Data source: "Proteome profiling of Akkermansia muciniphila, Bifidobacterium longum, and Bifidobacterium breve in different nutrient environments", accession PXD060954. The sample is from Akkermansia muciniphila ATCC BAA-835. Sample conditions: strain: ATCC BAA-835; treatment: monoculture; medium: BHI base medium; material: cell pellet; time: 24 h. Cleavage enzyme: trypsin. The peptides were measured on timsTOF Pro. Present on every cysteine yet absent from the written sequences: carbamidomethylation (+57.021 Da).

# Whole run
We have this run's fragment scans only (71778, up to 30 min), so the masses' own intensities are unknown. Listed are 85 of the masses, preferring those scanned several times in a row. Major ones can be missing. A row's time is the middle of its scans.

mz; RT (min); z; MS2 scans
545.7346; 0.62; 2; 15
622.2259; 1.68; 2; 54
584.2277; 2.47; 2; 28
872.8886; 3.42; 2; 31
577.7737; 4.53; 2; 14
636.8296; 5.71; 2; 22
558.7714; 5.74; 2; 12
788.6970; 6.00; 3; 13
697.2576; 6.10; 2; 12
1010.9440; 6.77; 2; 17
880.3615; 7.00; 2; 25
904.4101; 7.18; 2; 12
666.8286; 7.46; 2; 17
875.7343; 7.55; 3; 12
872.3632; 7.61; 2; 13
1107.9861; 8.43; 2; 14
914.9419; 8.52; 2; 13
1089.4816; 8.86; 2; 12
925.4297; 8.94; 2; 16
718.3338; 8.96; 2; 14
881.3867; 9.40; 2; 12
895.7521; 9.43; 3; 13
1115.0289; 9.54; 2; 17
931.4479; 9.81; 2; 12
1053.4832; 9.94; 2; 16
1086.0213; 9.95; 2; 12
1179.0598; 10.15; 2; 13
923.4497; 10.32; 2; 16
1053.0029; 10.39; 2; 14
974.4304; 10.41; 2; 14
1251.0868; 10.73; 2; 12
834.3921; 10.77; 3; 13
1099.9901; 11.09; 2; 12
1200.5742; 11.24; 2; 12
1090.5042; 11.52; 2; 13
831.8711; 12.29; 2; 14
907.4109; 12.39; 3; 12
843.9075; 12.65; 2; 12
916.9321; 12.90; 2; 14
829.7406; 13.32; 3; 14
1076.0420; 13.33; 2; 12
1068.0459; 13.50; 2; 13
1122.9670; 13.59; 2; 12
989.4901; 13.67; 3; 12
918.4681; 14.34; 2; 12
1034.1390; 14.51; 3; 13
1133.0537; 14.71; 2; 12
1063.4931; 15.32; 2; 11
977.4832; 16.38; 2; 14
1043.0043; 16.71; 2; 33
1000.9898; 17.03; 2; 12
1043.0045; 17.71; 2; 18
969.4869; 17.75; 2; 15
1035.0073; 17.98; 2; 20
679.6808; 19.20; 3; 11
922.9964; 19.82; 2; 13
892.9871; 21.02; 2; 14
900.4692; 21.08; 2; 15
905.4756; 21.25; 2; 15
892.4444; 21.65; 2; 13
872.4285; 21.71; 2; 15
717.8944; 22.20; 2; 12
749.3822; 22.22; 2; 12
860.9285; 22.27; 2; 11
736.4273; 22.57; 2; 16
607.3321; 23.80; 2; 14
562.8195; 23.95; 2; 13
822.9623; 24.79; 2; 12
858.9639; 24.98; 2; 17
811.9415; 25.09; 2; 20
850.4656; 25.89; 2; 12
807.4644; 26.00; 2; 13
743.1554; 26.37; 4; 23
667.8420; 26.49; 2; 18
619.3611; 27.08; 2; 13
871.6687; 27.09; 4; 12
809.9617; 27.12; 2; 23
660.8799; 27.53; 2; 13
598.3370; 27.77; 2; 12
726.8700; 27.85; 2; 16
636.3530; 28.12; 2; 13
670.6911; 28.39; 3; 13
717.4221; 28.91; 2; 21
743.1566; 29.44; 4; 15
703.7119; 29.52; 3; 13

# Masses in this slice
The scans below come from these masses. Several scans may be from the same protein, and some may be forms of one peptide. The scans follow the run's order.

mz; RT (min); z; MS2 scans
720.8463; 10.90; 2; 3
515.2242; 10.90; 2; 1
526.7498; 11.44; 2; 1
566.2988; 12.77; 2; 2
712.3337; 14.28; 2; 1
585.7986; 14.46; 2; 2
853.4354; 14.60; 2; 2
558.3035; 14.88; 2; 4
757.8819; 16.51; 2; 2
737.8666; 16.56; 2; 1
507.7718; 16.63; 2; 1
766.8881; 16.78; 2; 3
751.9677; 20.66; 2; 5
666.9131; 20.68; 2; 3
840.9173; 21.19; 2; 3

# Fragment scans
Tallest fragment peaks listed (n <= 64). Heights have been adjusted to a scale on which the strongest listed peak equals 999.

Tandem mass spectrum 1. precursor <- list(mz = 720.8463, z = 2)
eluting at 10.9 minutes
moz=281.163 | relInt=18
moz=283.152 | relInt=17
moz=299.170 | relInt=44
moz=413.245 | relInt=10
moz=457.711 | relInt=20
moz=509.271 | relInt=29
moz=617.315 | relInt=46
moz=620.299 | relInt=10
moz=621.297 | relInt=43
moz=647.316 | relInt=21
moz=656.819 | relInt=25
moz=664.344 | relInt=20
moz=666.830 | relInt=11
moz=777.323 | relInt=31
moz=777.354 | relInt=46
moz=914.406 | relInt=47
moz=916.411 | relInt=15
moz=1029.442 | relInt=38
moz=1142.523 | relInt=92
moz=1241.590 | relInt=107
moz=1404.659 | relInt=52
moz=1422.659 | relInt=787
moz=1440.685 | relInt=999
Annotated peaks: 617.315: y5, 777.354: y6, 914.406: y7, 457.711: y7²⁺, 1029.442: y8, 1142.523: y9, 1241.590: y10, 621.297: y10²⁺, 656.819: y11²⁺, 299.170: b3, 664.344: b6, 281.163: b3-H2O, 509.271: b5-H2O, 647.316: b6-NH3, 1440.685: parent
Assignment: QAVLDHCEELAR (confidence 0.99)
Source protein: Proline--tRNA ligase (proS, B2UL92)

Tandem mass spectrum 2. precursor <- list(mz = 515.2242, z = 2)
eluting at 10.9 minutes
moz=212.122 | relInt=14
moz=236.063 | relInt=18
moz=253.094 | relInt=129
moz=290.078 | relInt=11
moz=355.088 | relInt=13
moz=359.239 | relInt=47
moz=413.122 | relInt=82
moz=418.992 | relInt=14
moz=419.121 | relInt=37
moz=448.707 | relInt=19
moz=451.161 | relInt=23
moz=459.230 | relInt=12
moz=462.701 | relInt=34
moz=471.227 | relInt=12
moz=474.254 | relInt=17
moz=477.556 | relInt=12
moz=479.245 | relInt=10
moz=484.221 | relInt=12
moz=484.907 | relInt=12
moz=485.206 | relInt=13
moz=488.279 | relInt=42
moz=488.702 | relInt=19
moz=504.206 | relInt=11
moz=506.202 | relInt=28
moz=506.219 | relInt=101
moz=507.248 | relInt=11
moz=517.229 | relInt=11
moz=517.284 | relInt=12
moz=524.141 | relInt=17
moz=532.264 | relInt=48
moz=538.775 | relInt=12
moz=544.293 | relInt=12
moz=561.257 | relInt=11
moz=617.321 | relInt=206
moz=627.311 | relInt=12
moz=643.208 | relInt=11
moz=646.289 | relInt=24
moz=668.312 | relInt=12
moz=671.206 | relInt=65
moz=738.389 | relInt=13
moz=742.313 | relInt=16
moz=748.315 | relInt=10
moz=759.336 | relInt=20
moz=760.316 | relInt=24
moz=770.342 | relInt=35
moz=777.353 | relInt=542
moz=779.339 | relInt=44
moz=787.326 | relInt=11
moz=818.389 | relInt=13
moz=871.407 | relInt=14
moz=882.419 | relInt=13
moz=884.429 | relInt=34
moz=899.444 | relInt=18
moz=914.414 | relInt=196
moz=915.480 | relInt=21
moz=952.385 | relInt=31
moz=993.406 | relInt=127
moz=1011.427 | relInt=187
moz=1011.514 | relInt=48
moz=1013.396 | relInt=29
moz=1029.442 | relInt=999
Relative to scan 1, this peptide measures about 411.24 Da lighter. Shared peaks include that scan's y5, y6 and y7. Moved by the same mass: scan 1's b6 to 253.094 (b2 here).
Annotated peaks: 359.239: y3, 488.279: y4, 617.321: y5, 777.353: y6, 914.414: y7, 253.094: b2, 413.122: b3, 671.206: b5, 759.336: y6-H2O, 448.707: y7-H2O²⁺, 643.208: a5, 506.219: parent-H2O²⁺, 1029.442: parent, 290.078: CE internal, 419.121: CEE internal
Assignment: DHCEELAR (confidence 0.99)
Source protein: Proline--tRNA ligase (proS, B2UL92)

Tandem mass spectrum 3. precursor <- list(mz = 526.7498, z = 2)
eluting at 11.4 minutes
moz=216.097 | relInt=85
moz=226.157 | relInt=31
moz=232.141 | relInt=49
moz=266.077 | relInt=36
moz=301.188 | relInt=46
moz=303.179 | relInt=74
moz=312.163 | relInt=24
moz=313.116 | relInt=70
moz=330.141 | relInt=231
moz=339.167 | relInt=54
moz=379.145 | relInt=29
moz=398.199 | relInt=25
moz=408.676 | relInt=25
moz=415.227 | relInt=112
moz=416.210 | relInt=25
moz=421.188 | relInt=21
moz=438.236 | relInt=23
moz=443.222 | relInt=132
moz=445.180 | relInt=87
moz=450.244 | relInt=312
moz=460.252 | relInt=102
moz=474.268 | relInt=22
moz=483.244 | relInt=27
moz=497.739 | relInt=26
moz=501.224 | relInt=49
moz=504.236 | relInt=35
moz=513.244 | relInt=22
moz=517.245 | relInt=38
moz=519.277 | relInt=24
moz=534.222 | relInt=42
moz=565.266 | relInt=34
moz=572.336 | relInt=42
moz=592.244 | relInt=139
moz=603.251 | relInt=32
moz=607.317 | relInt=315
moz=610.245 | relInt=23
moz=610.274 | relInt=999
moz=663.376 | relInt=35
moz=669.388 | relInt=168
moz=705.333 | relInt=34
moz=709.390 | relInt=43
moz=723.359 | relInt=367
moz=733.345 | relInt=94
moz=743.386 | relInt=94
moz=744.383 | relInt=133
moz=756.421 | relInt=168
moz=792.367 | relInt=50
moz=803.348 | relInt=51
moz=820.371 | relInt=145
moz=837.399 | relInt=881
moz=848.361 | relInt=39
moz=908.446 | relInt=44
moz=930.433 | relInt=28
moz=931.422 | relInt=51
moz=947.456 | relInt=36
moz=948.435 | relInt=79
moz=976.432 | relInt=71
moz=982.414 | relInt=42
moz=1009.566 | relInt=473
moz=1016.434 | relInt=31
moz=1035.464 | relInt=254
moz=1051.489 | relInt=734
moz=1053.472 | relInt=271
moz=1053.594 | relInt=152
Annotated peaks: 232.141: y2, 303.179: y3, 450.244: y4, 610.274: y5, 723.359: y6, 837.399: y7, 216.097: b2, 330.141: b3, 443.222: b4, 603.251: b5, 820.371: y7-NH3, 948.435: y8-NH3, 313.116: b3-NH3, 803.348: b7-H2O, 415.227: a4, 421.188: ICF internal
Assignment: SQNICFAGR (confidence 0.99)
Source protein: Proline--tRNA ligase (proS, B2UL92)

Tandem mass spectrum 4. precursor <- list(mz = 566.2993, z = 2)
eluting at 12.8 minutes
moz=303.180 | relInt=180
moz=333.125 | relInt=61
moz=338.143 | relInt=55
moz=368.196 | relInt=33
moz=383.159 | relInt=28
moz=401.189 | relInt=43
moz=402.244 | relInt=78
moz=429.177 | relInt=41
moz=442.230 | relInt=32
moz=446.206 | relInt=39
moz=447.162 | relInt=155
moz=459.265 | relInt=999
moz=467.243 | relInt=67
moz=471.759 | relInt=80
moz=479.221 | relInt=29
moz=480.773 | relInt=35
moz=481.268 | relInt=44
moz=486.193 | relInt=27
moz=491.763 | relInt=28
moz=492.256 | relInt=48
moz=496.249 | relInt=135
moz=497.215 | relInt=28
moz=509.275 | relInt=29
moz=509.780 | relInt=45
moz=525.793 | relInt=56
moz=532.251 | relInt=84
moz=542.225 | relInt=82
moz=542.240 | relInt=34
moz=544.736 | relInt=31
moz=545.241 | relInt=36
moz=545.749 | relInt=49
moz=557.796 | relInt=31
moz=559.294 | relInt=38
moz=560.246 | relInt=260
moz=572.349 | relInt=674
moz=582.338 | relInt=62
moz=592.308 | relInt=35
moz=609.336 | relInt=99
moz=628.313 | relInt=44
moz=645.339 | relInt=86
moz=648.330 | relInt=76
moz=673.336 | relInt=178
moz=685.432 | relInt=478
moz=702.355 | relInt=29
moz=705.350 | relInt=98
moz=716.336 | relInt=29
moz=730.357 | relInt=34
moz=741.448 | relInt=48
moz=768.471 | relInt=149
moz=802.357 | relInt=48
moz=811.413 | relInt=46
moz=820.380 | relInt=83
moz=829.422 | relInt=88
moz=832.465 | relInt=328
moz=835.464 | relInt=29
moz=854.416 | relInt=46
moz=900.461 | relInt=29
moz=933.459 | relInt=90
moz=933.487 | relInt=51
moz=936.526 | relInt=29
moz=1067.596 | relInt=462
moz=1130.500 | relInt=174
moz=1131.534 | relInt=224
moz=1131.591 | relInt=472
Annotated peaks: 303.180: y3, 402.244: y4, 459.265: y5, 572.349: y6, 685.432: y7, 832.465: y8, 480.773: y9²⁺, 509.275: y10²⁺, 447.162: b5, 560.246: b6, 673.336: b7, 730.357: b8, 829.422: b9, 900.461: b10, 768.471: y8-CH4SO, 496.249: b6-CH4SO, 542.240: b6-H2O, 609.336: b7-CH4SO, 811.413: b9-H2O, 532.251: a6, 645.339: a7, 702.355: a8, 557.796: parent-NH3²⁺, 1131.591: parent, 446.206: GQM[+15.9949]L internal
Assignment: GGGQM[+15.9949]LIGVAGR (confidence 0.99)
Source protein: Carboxymuconolactone decarboxylase (Amuc_1806, B2UN13)

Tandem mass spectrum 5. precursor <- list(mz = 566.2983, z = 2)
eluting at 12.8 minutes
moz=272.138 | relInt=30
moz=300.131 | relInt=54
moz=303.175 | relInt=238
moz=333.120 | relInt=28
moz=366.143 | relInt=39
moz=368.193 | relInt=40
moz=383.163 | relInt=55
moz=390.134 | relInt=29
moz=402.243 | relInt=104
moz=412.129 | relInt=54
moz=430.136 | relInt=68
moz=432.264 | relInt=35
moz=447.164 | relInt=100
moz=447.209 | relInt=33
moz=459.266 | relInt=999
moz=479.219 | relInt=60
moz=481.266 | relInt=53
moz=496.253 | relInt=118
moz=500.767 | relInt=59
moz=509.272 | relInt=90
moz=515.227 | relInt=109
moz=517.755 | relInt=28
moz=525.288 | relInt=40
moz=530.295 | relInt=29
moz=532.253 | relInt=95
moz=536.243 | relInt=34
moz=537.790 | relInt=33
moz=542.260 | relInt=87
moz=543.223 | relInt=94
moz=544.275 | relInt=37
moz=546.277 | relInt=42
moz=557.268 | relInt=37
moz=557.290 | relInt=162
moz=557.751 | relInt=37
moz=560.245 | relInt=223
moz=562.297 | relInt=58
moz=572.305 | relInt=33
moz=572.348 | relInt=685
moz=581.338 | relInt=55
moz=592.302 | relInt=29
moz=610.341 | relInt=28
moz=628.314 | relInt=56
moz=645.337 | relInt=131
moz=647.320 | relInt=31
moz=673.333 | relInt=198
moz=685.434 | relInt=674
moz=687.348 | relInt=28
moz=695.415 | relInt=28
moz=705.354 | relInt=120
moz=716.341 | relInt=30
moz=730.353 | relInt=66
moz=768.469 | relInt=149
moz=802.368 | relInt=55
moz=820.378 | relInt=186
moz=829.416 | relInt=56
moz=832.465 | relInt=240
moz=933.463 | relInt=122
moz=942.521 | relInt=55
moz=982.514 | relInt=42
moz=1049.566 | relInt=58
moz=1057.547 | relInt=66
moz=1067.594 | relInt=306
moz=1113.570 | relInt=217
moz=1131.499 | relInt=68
Same precursor as scan 4 and at about the same time. Recurring here: that scan's b9, y3, y4, y5, y6, y7, y8 and y10²⁺.
Annotated peaks: 303.175: y3, 402.243: y4, 459.266: y5, 572.348: y6, 685.434: y7, 832.465: y8, 509.272: y10²⁺, 537.790: y11²⁺, 300.131: b4, 447.164: b5, 560.245: b6, 673.333: b7, 730.353: b8, 829.416: b9, 768.469: y8-CH4SO, 500.767: y10-NH3²⁺, 1057.547: y11-NH3, 383.163: b5-CH4SO, 430.136: b5-NH3, 496.253: b6-CH4SO, 543.223: b6-NH3, 532.253: a6, 645.337: a7, 557.290: parent-H2O²⁺, 333.120: GQM[+15.9949] internal
Assignment: GGGQM[+15.9949]LIGVAGR (confidence 0.99)
Source protein: Carboxymuconolactone decarboxylase (Amuc_1806, B2UN13)

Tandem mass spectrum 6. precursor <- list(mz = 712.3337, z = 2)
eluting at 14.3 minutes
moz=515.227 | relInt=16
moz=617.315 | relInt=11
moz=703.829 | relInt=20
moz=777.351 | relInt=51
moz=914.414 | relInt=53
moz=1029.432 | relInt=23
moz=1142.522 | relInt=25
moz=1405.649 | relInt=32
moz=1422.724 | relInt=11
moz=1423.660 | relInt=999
Against scan 1, the neutral mass is about 17.03 Da lighter. The peaks in common include scan 1's y5, y6, y7, y8 and y9.
Annotated peaks: 617.315: y5, 777.351: y6, 914.414: y7, 1029.432: y8, 515.227: y8²⁺, 1142.522: y9, 703.829: parent-NH3²⁺, 1423.660: parent
Assignment: [-17.0265]-QAVLDHCEELAR (confidence 0.90)
Source protein: Proline--tRNA ligase (proS, B2UL92)

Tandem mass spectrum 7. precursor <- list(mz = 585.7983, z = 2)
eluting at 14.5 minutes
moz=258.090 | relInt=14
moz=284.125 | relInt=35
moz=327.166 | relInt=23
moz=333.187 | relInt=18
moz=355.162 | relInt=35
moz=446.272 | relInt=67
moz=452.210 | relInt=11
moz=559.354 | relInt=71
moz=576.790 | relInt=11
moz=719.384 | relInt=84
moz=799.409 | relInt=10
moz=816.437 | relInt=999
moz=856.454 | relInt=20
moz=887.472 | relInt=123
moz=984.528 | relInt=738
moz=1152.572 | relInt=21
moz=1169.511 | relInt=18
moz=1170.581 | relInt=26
Annotated peaks: 333.187: y3, 446.272: y4, 559.354: y5, 719.384: y6, 816.437: y7, 887.472: y8, 984.528: y9, 284.125: b3, 355.162: b4, 452.210: b5, 799.409: y7-NH3, 327.166: a4, 576.790: parent-H2O²⁺, 258.090: PC internal
Assignment: GEPAPCILTGR (confidence 0.99)
Source protein: Proline--tRNA ligase (proS, B2UL92)

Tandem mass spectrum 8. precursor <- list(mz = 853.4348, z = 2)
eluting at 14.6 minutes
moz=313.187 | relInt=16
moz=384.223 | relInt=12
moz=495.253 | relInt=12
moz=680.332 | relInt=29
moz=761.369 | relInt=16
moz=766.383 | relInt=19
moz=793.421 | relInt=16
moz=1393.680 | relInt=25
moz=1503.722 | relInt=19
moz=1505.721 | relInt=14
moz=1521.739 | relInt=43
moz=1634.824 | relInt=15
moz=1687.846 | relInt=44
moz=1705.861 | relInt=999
Annotated peaks: 495.253: y4, 680.332: y6, 793.421: y7, 1393.680: y13, 1521.739: y14, 761.369: y14²⁺, 1634.824: y15, 313.187: b3, 384.223: b4, 766.383: b8, 1503.722: y14-H2O, 1705.861: parent
Assignment: AIQAGTSHFLGQNFSK (confidence 0.99)
Source protein: Proline--tRNA ligase (proS, B2UL92)

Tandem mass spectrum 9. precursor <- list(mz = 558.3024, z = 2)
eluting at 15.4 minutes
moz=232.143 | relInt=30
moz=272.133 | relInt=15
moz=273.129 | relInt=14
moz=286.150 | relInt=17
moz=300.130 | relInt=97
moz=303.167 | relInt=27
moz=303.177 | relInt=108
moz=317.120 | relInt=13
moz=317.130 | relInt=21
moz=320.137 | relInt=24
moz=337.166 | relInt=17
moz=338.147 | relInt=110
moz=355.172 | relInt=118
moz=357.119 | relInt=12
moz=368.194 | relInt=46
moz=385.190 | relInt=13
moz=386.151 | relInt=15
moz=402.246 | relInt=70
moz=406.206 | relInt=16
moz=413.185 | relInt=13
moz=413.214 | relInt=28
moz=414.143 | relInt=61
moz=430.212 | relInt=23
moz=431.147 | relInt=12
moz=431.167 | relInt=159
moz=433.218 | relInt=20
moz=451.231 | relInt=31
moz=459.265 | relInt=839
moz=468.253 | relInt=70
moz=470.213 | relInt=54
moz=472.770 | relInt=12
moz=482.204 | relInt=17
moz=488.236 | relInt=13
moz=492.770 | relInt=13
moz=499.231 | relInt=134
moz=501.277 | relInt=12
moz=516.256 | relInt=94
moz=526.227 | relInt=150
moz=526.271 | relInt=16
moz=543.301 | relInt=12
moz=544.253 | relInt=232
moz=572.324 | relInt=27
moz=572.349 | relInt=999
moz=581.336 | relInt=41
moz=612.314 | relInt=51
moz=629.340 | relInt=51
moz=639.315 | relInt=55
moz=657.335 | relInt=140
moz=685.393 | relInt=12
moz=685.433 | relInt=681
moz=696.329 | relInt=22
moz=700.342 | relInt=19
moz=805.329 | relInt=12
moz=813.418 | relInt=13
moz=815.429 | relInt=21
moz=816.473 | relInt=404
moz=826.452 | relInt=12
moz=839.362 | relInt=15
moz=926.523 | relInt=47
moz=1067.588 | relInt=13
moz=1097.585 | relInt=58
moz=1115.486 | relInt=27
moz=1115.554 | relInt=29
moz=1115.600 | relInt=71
Relative to scan 5, the neutral mass is about 15.99 Da lighter. Shared peaks include that scan's b4, y3, y4, y5, y6 and y7. Moved by the same mass: scan 5's b5 to 431.167, b6 to 544.253, b7 to 657.335, b9 to 813.418, y8 to 816.473.
Annotated peaks: 232.143: y2, 303.177: y3, 402.246: y4, 459.265: y5, 572.349: y6, 685.433: y7, 816.473: y8, 472.770: y9²⁺, 501.277: y10²⁺, 300.130: b4, 431.167: b5, 544.253: b6, 657.335: b7, 813.418: b9, 286.150: y3-NH3, 492.770: y10-NH3²⁺, 414.143: b5-NH3, 272.133: a4, 516.256: a6, 629.340: a7, 1115.600: parent, 430.212: GQML internal
Assignment: GGGQMLIGVAGR (confidence 0.99)
Source protein: Carboxymuconolactone decarboxylase (Amuc_1806, B2UN13)

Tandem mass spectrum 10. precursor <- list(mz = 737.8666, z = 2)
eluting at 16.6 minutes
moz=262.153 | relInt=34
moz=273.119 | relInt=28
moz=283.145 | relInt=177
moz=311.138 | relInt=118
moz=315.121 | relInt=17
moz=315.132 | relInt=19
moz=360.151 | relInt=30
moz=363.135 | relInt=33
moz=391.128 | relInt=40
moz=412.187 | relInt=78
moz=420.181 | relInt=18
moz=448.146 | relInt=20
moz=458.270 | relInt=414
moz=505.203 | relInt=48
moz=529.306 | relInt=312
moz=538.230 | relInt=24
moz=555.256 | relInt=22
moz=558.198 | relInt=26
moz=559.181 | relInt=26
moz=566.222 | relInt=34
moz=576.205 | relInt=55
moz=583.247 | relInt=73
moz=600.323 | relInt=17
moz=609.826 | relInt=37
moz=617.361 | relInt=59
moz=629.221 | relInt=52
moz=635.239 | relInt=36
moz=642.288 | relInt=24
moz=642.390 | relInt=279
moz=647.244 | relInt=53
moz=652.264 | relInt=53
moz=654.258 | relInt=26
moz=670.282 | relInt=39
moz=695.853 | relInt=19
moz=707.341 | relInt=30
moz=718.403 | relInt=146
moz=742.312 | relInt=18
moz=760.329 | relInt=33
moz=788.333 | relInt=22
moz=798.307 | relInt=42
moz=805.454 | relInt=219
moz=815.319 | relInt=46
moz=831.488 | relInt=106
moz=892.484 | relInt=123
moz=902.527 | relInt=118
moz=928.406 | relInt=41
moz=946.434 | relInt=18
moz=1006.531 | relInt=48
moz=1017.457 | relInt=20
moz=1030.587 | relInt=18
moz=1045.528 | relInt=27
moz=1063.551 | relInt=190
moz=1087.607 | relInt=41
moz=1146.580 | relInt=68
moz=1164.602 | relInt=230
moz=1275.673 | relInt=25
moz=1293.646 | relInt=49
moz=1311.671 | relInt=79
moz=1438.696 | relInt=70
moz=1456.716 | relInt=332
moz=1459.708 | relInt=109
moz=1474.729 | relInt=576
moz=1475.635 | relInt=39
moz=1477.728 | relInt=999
Annotated peaks: 262.153: y2, 458.270: y4, 529.306: y5, 642.390: y6, 805.454: y7, 892.484: y8, 1006.531: y9, 1063.551: y10, 1164.602: y11, 1311.671: y12, 311.138: b2, 412.187: b3, 583.247: b5, 670.282: b6, 946.434: b8, 1017.457: b9, 1045.528: y10-H2O, 1146.580: y11-H2O, 1293.646: y12-H2O, 566.222: b5-NH3, 652.264: b6-H2O, 928.406: b8-H2O, 283.145: a2, 555.256: a5, 642.288: a6, 1474.729: parent, 273.119: TGN internal, 360.151: TGNS internal
Assignment: YFTGNSYLAPVSR (confidence 0.99)
Source protein: Carboxymuconolactone decarboxylase (Amuc_1806, B2UN13)

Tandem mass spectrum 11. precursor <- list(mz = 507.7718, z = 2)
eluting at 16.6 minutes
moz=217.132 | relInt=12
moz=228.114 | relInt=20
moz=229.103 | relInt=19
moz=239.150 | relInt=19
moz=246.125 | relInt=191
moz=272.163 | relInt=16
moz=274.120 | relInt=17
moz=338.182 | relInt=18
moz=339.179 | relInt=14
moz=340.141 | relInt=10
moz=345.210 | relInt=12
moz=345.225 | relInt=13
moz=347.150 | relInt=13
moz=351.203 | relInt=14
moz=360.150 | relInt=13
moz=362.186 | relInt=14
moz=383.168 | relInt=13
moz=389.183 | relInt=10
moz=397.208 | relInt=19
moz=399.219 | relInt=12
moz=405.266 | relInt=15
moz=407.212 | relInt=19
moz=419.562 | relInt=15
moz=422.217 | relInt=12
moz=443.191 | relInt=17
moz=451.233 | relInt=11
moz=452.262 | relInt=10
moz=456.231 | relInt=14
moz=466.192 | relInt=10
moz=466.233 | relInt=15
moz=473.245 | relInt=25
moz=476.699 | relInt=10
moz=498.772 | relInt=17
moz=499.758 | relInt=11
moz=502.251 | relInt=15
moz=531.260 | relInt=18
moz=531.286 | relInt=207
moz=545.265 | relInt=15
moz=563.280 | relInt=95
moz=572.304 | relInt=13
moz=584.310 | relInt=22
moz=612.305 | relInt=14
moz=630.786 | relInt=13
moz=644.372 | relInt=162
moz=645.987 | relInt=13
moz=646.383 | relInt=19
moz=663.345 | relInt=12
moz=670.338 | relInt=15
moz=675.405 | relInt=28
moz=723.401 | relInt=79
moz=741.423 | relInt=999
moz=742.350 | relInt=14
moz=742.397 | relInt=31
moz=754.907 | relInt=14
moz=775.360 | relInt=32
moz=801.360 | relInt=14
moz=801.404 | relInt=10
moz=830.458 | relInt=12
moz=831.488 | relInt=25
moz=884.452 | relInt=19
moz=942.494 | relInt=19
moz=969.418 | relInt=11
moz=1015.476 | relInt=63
Annotated peaks: 345.225: y3, 531.286: y5, 644.372: y6, 741.423: y7, 274.120: b2, 723.401: y7-H2O, 246.125: a2, 498.772: parent-H2O²⁺, 397.208: PLGE internal
Assignment: CIPLGELGR (confidence 0.99)
Source protein: Proline--tRNA ligase (proS, B2UL92)
Apparently also in the isolation window: SLHLPDFGK, charge 2, m/z 507.27; its peaks: 338.182: b3, 351.203: y3, 563.280: y5, 663.345: b6

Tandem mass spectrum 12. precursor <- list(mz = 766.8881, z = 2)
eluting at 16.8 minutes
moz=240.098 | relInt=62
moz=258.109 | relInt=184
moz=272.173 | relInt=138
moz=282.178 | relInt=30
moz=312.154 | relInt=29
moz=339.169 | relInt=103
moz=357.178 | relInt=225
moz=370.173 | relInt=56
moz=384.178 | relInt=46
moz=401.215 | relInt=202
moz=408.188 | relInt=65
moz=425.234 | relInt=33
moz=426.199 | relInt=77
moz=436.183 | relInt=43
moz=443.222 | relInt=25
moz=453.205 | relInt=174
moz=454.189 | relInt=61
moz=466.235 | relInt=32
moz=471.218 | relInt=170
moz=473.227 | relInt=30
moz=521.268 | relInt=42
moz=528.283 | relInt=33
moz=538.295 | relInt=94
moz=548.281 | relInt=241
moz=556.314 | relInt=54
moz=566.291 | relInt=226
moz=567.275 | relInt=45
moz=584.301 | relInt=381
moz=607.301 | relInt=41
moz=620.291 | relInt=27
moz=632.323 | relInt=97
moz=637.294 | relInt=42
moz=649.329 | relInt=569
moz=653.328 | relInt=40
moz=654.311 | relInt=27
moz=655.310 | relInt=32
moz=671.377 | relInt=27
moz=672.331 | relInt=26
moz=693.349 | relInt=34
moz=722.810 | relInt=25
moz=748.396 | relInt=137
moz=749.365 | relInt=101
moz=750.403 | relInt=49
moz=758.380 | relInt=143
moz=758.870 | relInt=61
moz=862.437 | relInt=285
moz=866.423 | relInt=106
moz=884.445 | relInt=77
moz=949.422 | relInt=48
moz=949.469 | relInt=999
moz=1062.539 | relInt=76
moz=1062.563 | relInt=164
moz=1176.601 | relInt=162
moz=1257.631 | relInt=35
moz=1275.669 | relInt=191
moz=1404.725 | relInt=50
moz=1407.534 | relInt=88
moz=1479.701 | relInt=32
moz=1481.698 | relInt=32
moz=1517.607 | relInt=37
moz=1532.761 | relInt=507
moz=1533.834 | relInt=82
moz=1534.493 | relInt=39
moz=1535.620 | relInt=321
Annotated peaks: 272.173: y2, 401.215: y3, 548.281: y4, 649.329: y5, 748.396: y6, 862.437: y7, 949.469: y8, 1062.563: y9, 1176.601: y10, 1275.669: y11, 258.109: b2, 357.178: b3, 471.218: b4, 584.301: b5, 884.445: b8, 466.235: y8-H2O²⁺, 693.349: y12-H2O²⁺, 240.098: b2-H2O, 339.169: b3-H2O, 453.205: b4-H2O, 454.189: b4-NH3, 566.291: b5-H2O, 567.275: b5-NH3, 653.328: b6-H2O, 654.311: b6-NH3, 866.423: b8-H2O, 443.222: a4, 758.380: parent-NH3²⁺, 1532.761: parent
Assignment: EQVNISNVTFEPR (confidence 0.99)
Source protein: Carboxymuconolactone decarboxylase (Amuc_1806, B2UN13)

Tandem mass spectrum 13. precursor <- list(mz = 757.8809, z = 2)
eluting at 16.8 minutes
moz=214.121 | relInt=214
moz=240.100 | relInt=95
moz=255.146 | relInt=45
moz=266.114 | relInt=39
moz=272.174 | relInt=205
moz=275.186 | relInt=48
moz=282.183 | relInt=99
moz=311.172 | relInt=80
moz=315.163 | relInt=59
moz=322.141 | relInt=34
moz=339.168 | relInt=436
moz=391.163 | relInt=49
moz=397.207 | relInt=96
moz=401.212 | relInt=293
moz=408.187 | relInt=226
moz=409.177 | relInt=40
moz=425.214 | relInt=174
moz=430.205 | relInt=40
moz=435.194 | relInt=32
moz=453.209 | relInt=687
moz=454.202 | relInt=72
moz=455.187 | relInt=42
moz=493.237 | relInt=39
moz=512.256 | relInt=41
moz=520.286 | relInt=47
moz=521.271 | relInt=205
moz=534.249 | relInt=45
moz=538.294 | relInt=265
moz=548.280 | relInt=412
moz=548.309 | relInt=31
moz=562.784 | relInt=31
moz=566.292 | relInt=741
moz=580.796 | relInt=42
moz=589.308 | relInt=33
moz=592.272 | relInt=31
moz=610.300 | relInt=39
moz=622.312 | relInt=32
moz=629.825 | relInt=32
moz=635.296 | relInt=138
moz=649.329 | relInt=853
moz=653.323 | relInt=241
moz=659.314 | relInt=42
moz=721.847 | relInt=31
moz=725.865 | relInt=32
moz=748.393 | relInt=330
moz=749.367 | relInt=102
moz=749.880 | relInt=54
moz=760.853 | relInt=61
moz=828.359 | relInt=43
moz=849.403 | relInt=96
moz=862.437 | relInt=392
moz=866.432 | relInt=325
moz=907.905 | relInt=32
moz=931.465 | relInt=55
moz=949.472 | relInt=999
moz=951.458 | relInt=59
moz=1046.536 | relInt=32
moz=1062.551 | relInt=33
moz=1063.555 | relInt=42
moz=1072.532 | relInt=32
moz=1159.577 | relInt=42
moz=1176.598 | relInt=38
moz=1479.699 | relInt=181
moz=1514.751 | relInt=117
Against scan 12, the neutral mass is about 18.01 Da lighter. Shared peaks include that scan's y3, y4, y5, y6, y7, y8, y9 and y10. Moved by the same mass: scan 12's b2 to 240.100, b3 to 339.168, b4 to 453.209, b5 to 566.292, b8 to 866.432.
Annotated peaks: 272.174: y2, 401.212: y3, 548.280: y4, 649.329: y5, 748.393: y6, 862.437: y7, 949.472: y8, 1062.551: y9, 1176.598: y10, 240.100: b2, 339.168: b3, 453.209: b4, 566.292: b5, 653.323: b6, 866.432: b8, 255.146: y2-NH3, 931.465: y8-H2O, 1159.577: y10-NH3, 629.825: y11-NH3²⁺, 322.141: b3-NH3, 435.194: b4-H2O, 849.403: b8-NH3, 311.172: a3, 425.214: a4, 538.294: a5, 749.367: parent-NH3²⁺, 1514.751: parent, 315.163: NIS internal, 1063.555: y9 isotope
Assignment: [-18.0106]-EQVNISNVTFEPR (confidence 0.75)
Source protein: Carboxymuconolactone decarboxylase (Amuc_1806, B2UN13), if the peptide is right

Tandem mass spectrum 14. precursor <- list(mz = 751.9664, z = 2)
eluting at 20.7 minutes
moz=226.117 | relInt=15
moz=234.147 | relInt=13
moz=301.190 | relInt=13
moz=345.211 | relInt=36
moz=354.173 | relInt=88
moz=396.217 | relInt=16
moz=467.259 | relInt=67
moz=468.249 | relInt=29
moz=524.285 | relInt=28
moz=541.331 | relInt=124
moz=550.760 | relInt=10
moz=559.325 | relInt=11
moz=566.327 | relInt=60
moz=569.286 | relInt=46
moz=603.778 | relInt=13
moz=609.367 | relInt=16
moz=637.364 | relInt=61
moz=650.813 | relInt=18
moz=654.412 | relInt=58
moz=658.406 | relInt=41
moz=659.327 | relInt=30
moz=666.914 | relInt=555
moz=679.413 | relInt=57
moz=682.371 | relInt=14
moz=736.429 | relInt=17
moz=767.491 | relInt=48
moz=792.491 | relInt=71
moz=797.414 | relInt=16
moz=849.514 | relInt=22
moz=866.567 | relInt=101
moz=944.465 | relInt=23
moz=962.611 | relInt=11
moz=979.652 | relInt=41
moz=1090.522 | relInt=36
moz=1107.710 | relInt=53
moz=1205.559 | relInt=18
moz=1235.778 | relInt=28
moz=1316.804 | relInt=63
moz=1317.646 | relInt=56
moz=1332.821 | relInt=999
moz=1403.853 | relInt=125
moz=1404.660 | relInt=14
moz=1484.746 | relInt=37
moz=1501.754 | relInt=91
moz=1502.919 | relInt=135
Annotated peaks: 345.211: y3, 541.331: y5, 654.412: y6, 767.491: y7, 866.567: y8, 979.652: y9, 1107.710: y10, 1235.778: y11, 1332.821: y12, 666.914: y12²⁺, 1403.853: y13, 396.217: b4, 524.285: b5, 637.364: b6, 736.429: b7, 849.514: b8, 962.611: b9, 658.406: y12-NH3²⁺, 609.367: a6, 1502.919: parent, 226.117: PQ internal, 354.173: PQQ internal, 467.259: PQQI internal, 566.327: PQQIV internal, 679.413: PQQIVI internal
Assignment: VAPQQIVIIPVTPK (confidence 0.99)
Source protein: Proline--tRNA ligase (proS, B2UL92)
Apparently also in the isolation window: ALINFM[+15.9949]NITGTYK, charge 2, m/z 751.39; its peaks: 559.325: b5, 569.286: y5, 682.371: y6, 1090.522: y9, 1317.646: y11

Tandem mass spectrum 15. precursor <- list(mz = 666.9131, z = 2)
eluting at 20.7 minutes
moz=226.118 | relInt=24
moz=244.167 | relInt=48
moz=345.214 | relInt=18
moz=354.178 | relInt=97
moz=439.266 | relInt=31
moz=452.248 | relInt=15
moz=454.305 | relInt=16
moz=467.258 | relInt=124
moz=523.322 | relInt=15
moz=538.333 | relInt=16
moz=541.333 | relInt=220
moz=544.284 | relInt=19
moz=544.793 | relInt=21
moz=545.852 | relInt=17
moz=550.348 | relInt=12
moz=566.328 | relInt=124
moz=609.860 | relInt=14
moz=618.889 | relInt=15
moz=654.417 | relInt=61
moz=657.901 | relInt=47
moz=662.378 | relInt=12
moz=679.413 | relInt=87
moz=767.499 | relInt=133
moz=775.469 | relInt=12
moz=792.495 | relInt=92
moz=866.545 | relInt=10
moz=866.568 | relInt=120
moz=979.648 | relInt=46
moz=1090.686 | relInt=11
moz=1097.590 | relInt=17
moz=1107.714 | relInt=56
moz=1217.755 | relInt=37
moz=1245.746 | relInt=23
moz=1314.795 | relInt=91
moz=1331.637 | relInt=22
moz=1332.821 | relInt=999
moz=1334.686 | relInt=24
Compared with scan 14, the neutral mass is about 170.11 Da lighter. Recurring here: scan 14's y3, y5, y6, y7, y8, y9 and y10. Shifted by that mass: that scan's b4 to 226.118 (b2 here), b5 to 354.178 (b3 here), b6 to 467.258 (b4 here), b7 to 566.328 (b5 here), b8 to 679.413 (b6 here).
Annotated peaks: 244.167: y2, 345.214: y3, 541.333: y5, 654.417: y6, 767.499: y7, 866.568: y8, 979.648: y9, 1107.714: y10, 226.118: b2, 354.178: b3, 467.258: b4, 566.328: b5, 679.413: b6, 792.495: b7, 523.322: y5-H2O, 1090.686: y10-NH3, 545.852: y10-NH3²⁺, 1217.755: y11-H2O, 662.378: b6-NH3, 775.469: b7-NH3, 439.266: a4, 538.333: a5, 657.901: parent-H2O²⁺, 1332.821: parent, 454.305: QIVI internal
Assignment: PQQIVIIPVTPK (confidence 0.99)
Source protein: Proline--tRNA ligase (proS, B2UL92)

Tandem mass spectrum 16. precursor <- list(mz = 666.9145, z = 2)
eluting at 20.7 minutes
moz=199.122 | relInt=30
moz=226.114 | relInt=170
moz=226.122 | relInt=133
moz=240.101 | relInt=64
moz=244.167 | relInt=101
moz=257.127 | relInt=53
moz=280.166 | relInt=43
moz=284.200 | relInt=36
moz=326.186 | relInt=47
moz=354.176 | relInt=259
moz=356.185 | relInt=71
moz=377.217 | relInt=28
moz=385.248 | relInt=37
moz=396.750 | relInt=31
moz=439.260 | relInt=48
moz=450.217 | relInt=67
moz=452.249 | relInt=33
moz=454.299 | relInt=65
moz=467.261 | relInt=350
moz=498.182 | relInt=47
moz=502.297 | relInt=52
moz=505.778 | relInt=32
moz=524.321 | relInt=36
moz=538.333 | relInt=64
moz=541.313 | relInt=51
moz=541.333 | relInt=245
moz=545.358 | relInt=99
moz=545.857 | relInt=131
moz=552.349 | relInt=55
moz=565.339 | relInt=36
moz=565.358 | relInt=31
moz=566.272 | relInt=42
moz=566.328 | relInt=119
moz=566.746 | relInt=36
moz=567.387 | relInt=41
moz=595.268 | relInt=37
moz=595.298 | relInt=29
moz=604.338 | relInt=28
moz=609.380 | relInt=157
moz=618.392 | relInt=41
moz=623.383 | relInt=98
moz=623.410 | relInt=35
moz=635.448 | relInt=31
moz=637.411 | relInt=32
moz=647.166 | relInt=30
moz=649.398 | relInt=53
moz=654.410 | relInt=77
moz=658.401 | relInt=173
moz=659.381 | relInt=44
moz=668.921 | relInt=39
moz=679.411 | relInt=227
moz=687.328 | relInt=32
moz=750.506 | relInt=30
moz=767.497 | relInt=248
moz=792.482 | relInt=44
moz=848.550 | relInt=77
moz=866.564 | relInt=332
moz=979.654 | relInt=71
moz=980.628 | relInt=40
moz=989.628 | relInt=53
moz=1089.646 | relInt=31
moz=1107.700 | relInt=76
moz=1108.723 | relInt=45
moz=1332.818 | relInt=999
Same precursor as scan 15 and at about the same time. The peaks in common include that scan's b6, y2, y5, y6, y7, y8, y9 and y10.
Annotated peaks: 244.167: y2, 541.333: y5, 654.410: y6, 767.497: y7, 866.564: y8, 979.654: y9, 1107.700: y10, 618.392: y11²⁺, 226.122: b2, 354.176: b3, 467.261: b4, 566.328: b5, 679.411: b6, 1089.646: b10, 848.550: y8-H2O, 545.358: y10-H2O²⁺, 545.857: y10-NH3²⁺, 609.380: y11-H2O²⁺, 326.186: a3, 538.333: a5, 658.401: parent-NH3²⁺, 1332.818: parent, 454.299: QIVI internal
Assignment: PQQIVIIPVTPK (confidence 0.99)
Source protein: Proline--tRNA ligase (proS, B2UL92)

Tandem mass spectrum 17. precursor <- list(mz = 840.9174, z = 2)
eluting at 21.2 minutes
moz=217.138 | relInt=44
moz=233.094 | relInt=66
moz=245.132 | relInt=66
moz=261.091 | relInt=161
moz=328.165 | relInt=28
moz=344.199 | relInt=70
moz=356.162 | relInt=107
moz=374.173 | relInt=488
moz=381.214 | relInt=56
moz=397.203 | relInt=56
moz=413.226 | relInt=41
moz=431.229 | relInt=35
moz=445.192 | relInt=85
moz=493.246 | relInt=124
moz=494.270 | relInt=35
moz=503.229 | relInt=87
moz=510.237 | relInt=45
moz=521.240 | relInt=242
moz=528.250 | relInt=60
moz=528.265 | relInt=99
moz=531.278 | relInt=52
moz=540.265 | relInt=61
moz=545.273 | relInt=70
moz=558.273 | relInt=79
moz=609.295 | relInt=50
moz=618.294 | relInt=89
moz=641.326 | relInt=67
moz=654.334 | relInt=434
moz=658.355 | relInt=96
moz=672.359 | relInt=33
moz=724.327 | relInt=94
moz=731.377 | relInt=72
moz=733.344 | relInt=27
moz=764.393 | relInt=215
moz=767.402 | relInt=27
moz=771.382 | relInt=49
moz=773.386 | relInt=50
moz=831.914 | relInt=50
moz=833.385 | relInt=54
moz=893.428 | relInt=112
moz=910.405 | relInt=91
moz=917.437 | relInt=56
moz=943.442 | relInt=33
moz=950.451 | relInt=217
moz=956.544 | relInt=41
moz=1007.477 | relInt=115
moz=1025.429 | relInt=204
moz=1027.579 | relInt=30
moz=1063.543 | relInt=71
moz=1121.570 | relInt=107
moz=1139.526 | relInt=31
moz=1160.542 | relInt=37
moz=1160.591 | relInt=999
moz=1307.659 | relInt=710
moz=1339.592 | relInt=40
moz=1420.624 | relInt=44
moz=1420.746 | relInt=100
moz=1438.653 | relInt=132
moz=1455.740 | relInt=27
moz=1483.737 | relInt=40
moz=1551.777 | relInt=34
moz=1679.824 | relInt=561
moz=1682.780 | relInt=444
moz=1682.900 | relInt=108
Annotated peaks: 381.214: y3, 764.393: y7, 893.428: y8, 950.451: y9, 1063.543: y10, 1160.591: y11, 1307.659: y12, 654.334: y12²⁺, 1420.746: y13, 1551.777: y14, 261.091: b2, 374.173: b3, 521.240: b4, 618.294: b5, 731.377: b6, 917.437: b8, 356.162: b3-H2O, 503.229: b4-H2O, 233.094: a2, 493.246: a4, 831.914: parent-H2O²⁺
Assignment: EMIFPLGEPNTAYAK (confidence 0.99)
Source protein: Carboxymuconolactone decarboxylase (Amuc_1806, B2UN13)
Apparently also in the isolation window: MLVSNIDWDDYVGR, charge 2, m/z 841.89; its peaks: 245.132: b2, 344.199: b3, 431.229: b4, 494.270: y4, 545.273: b5, 609.295: y5, 658.355: b6, 724.327: y6, 773.386: b7, 910.405: y7, 1025.429: y8, 1339.592: y11, 1438.653: y12

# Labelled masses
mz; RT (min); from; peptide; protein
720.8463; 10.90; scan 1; QAVLDHCEELAR; proS
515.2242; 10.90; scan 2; DHCEELAR; proS
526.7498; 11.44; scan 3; SQNICFAGR; proS
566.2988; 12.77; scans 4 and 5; GGGQM[+15.9949]LIGVAGR; Carboxymuconolactone decarboxylase (B2UN13)
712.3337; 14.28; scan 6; [-17.0265]-QAVLDHCEELAR; proS
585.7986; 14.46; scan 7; GEPAPCILTGR; proS
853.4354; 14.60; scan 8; AIQAGTSHFLGQNFSK; proS
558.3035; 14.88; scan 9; GGGQMLIGVAGR; Carboxymuconolactone decarboxylase (B2UN13)
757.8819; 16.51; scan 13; [-18.0106]-EQVNISNVTFEPR (uncertain); Carboxymuconolactone decarboxylase (B2UN13), if the peptide is right
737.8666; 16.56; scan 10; YFTGNSYLAPVSR; Carboxymuconolactone decarboxylase (B2UN13)
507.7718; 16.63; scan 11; CIPLGELGR; proS
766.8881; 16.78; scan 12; EQVNISNVTFEPR; Carboxymuconolactone decarboxylase (B2UN13)
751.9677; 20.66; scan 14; VAPQQIVIIPVTPK; proS
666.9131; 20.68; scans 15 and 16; PQQIVIIPVTPK; proS
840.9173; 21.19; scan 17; EMIFPLGEPNTAYAK; Carboxymuconolactone decarboxylase (B2UN13)

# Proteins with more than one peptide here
- Scans 1, 2, 3, 6, 7, 8, 11, 14, 15 and 16: 8 peptides of Proline--tRNA ligase (proS, B2UL92). These scans cover residues 240-264, 302-315, 320-331 and 475-494 of its 506 residues.
- Scans 4, 5, 9, 10, 12 and 17: 4 peptides of Carboxymuconolactone decarboxylase (Amuc_1806, B2UN13). These scans cover residues 124-164 and 177-188 of its 255 residues. Scan 13 may belong here too.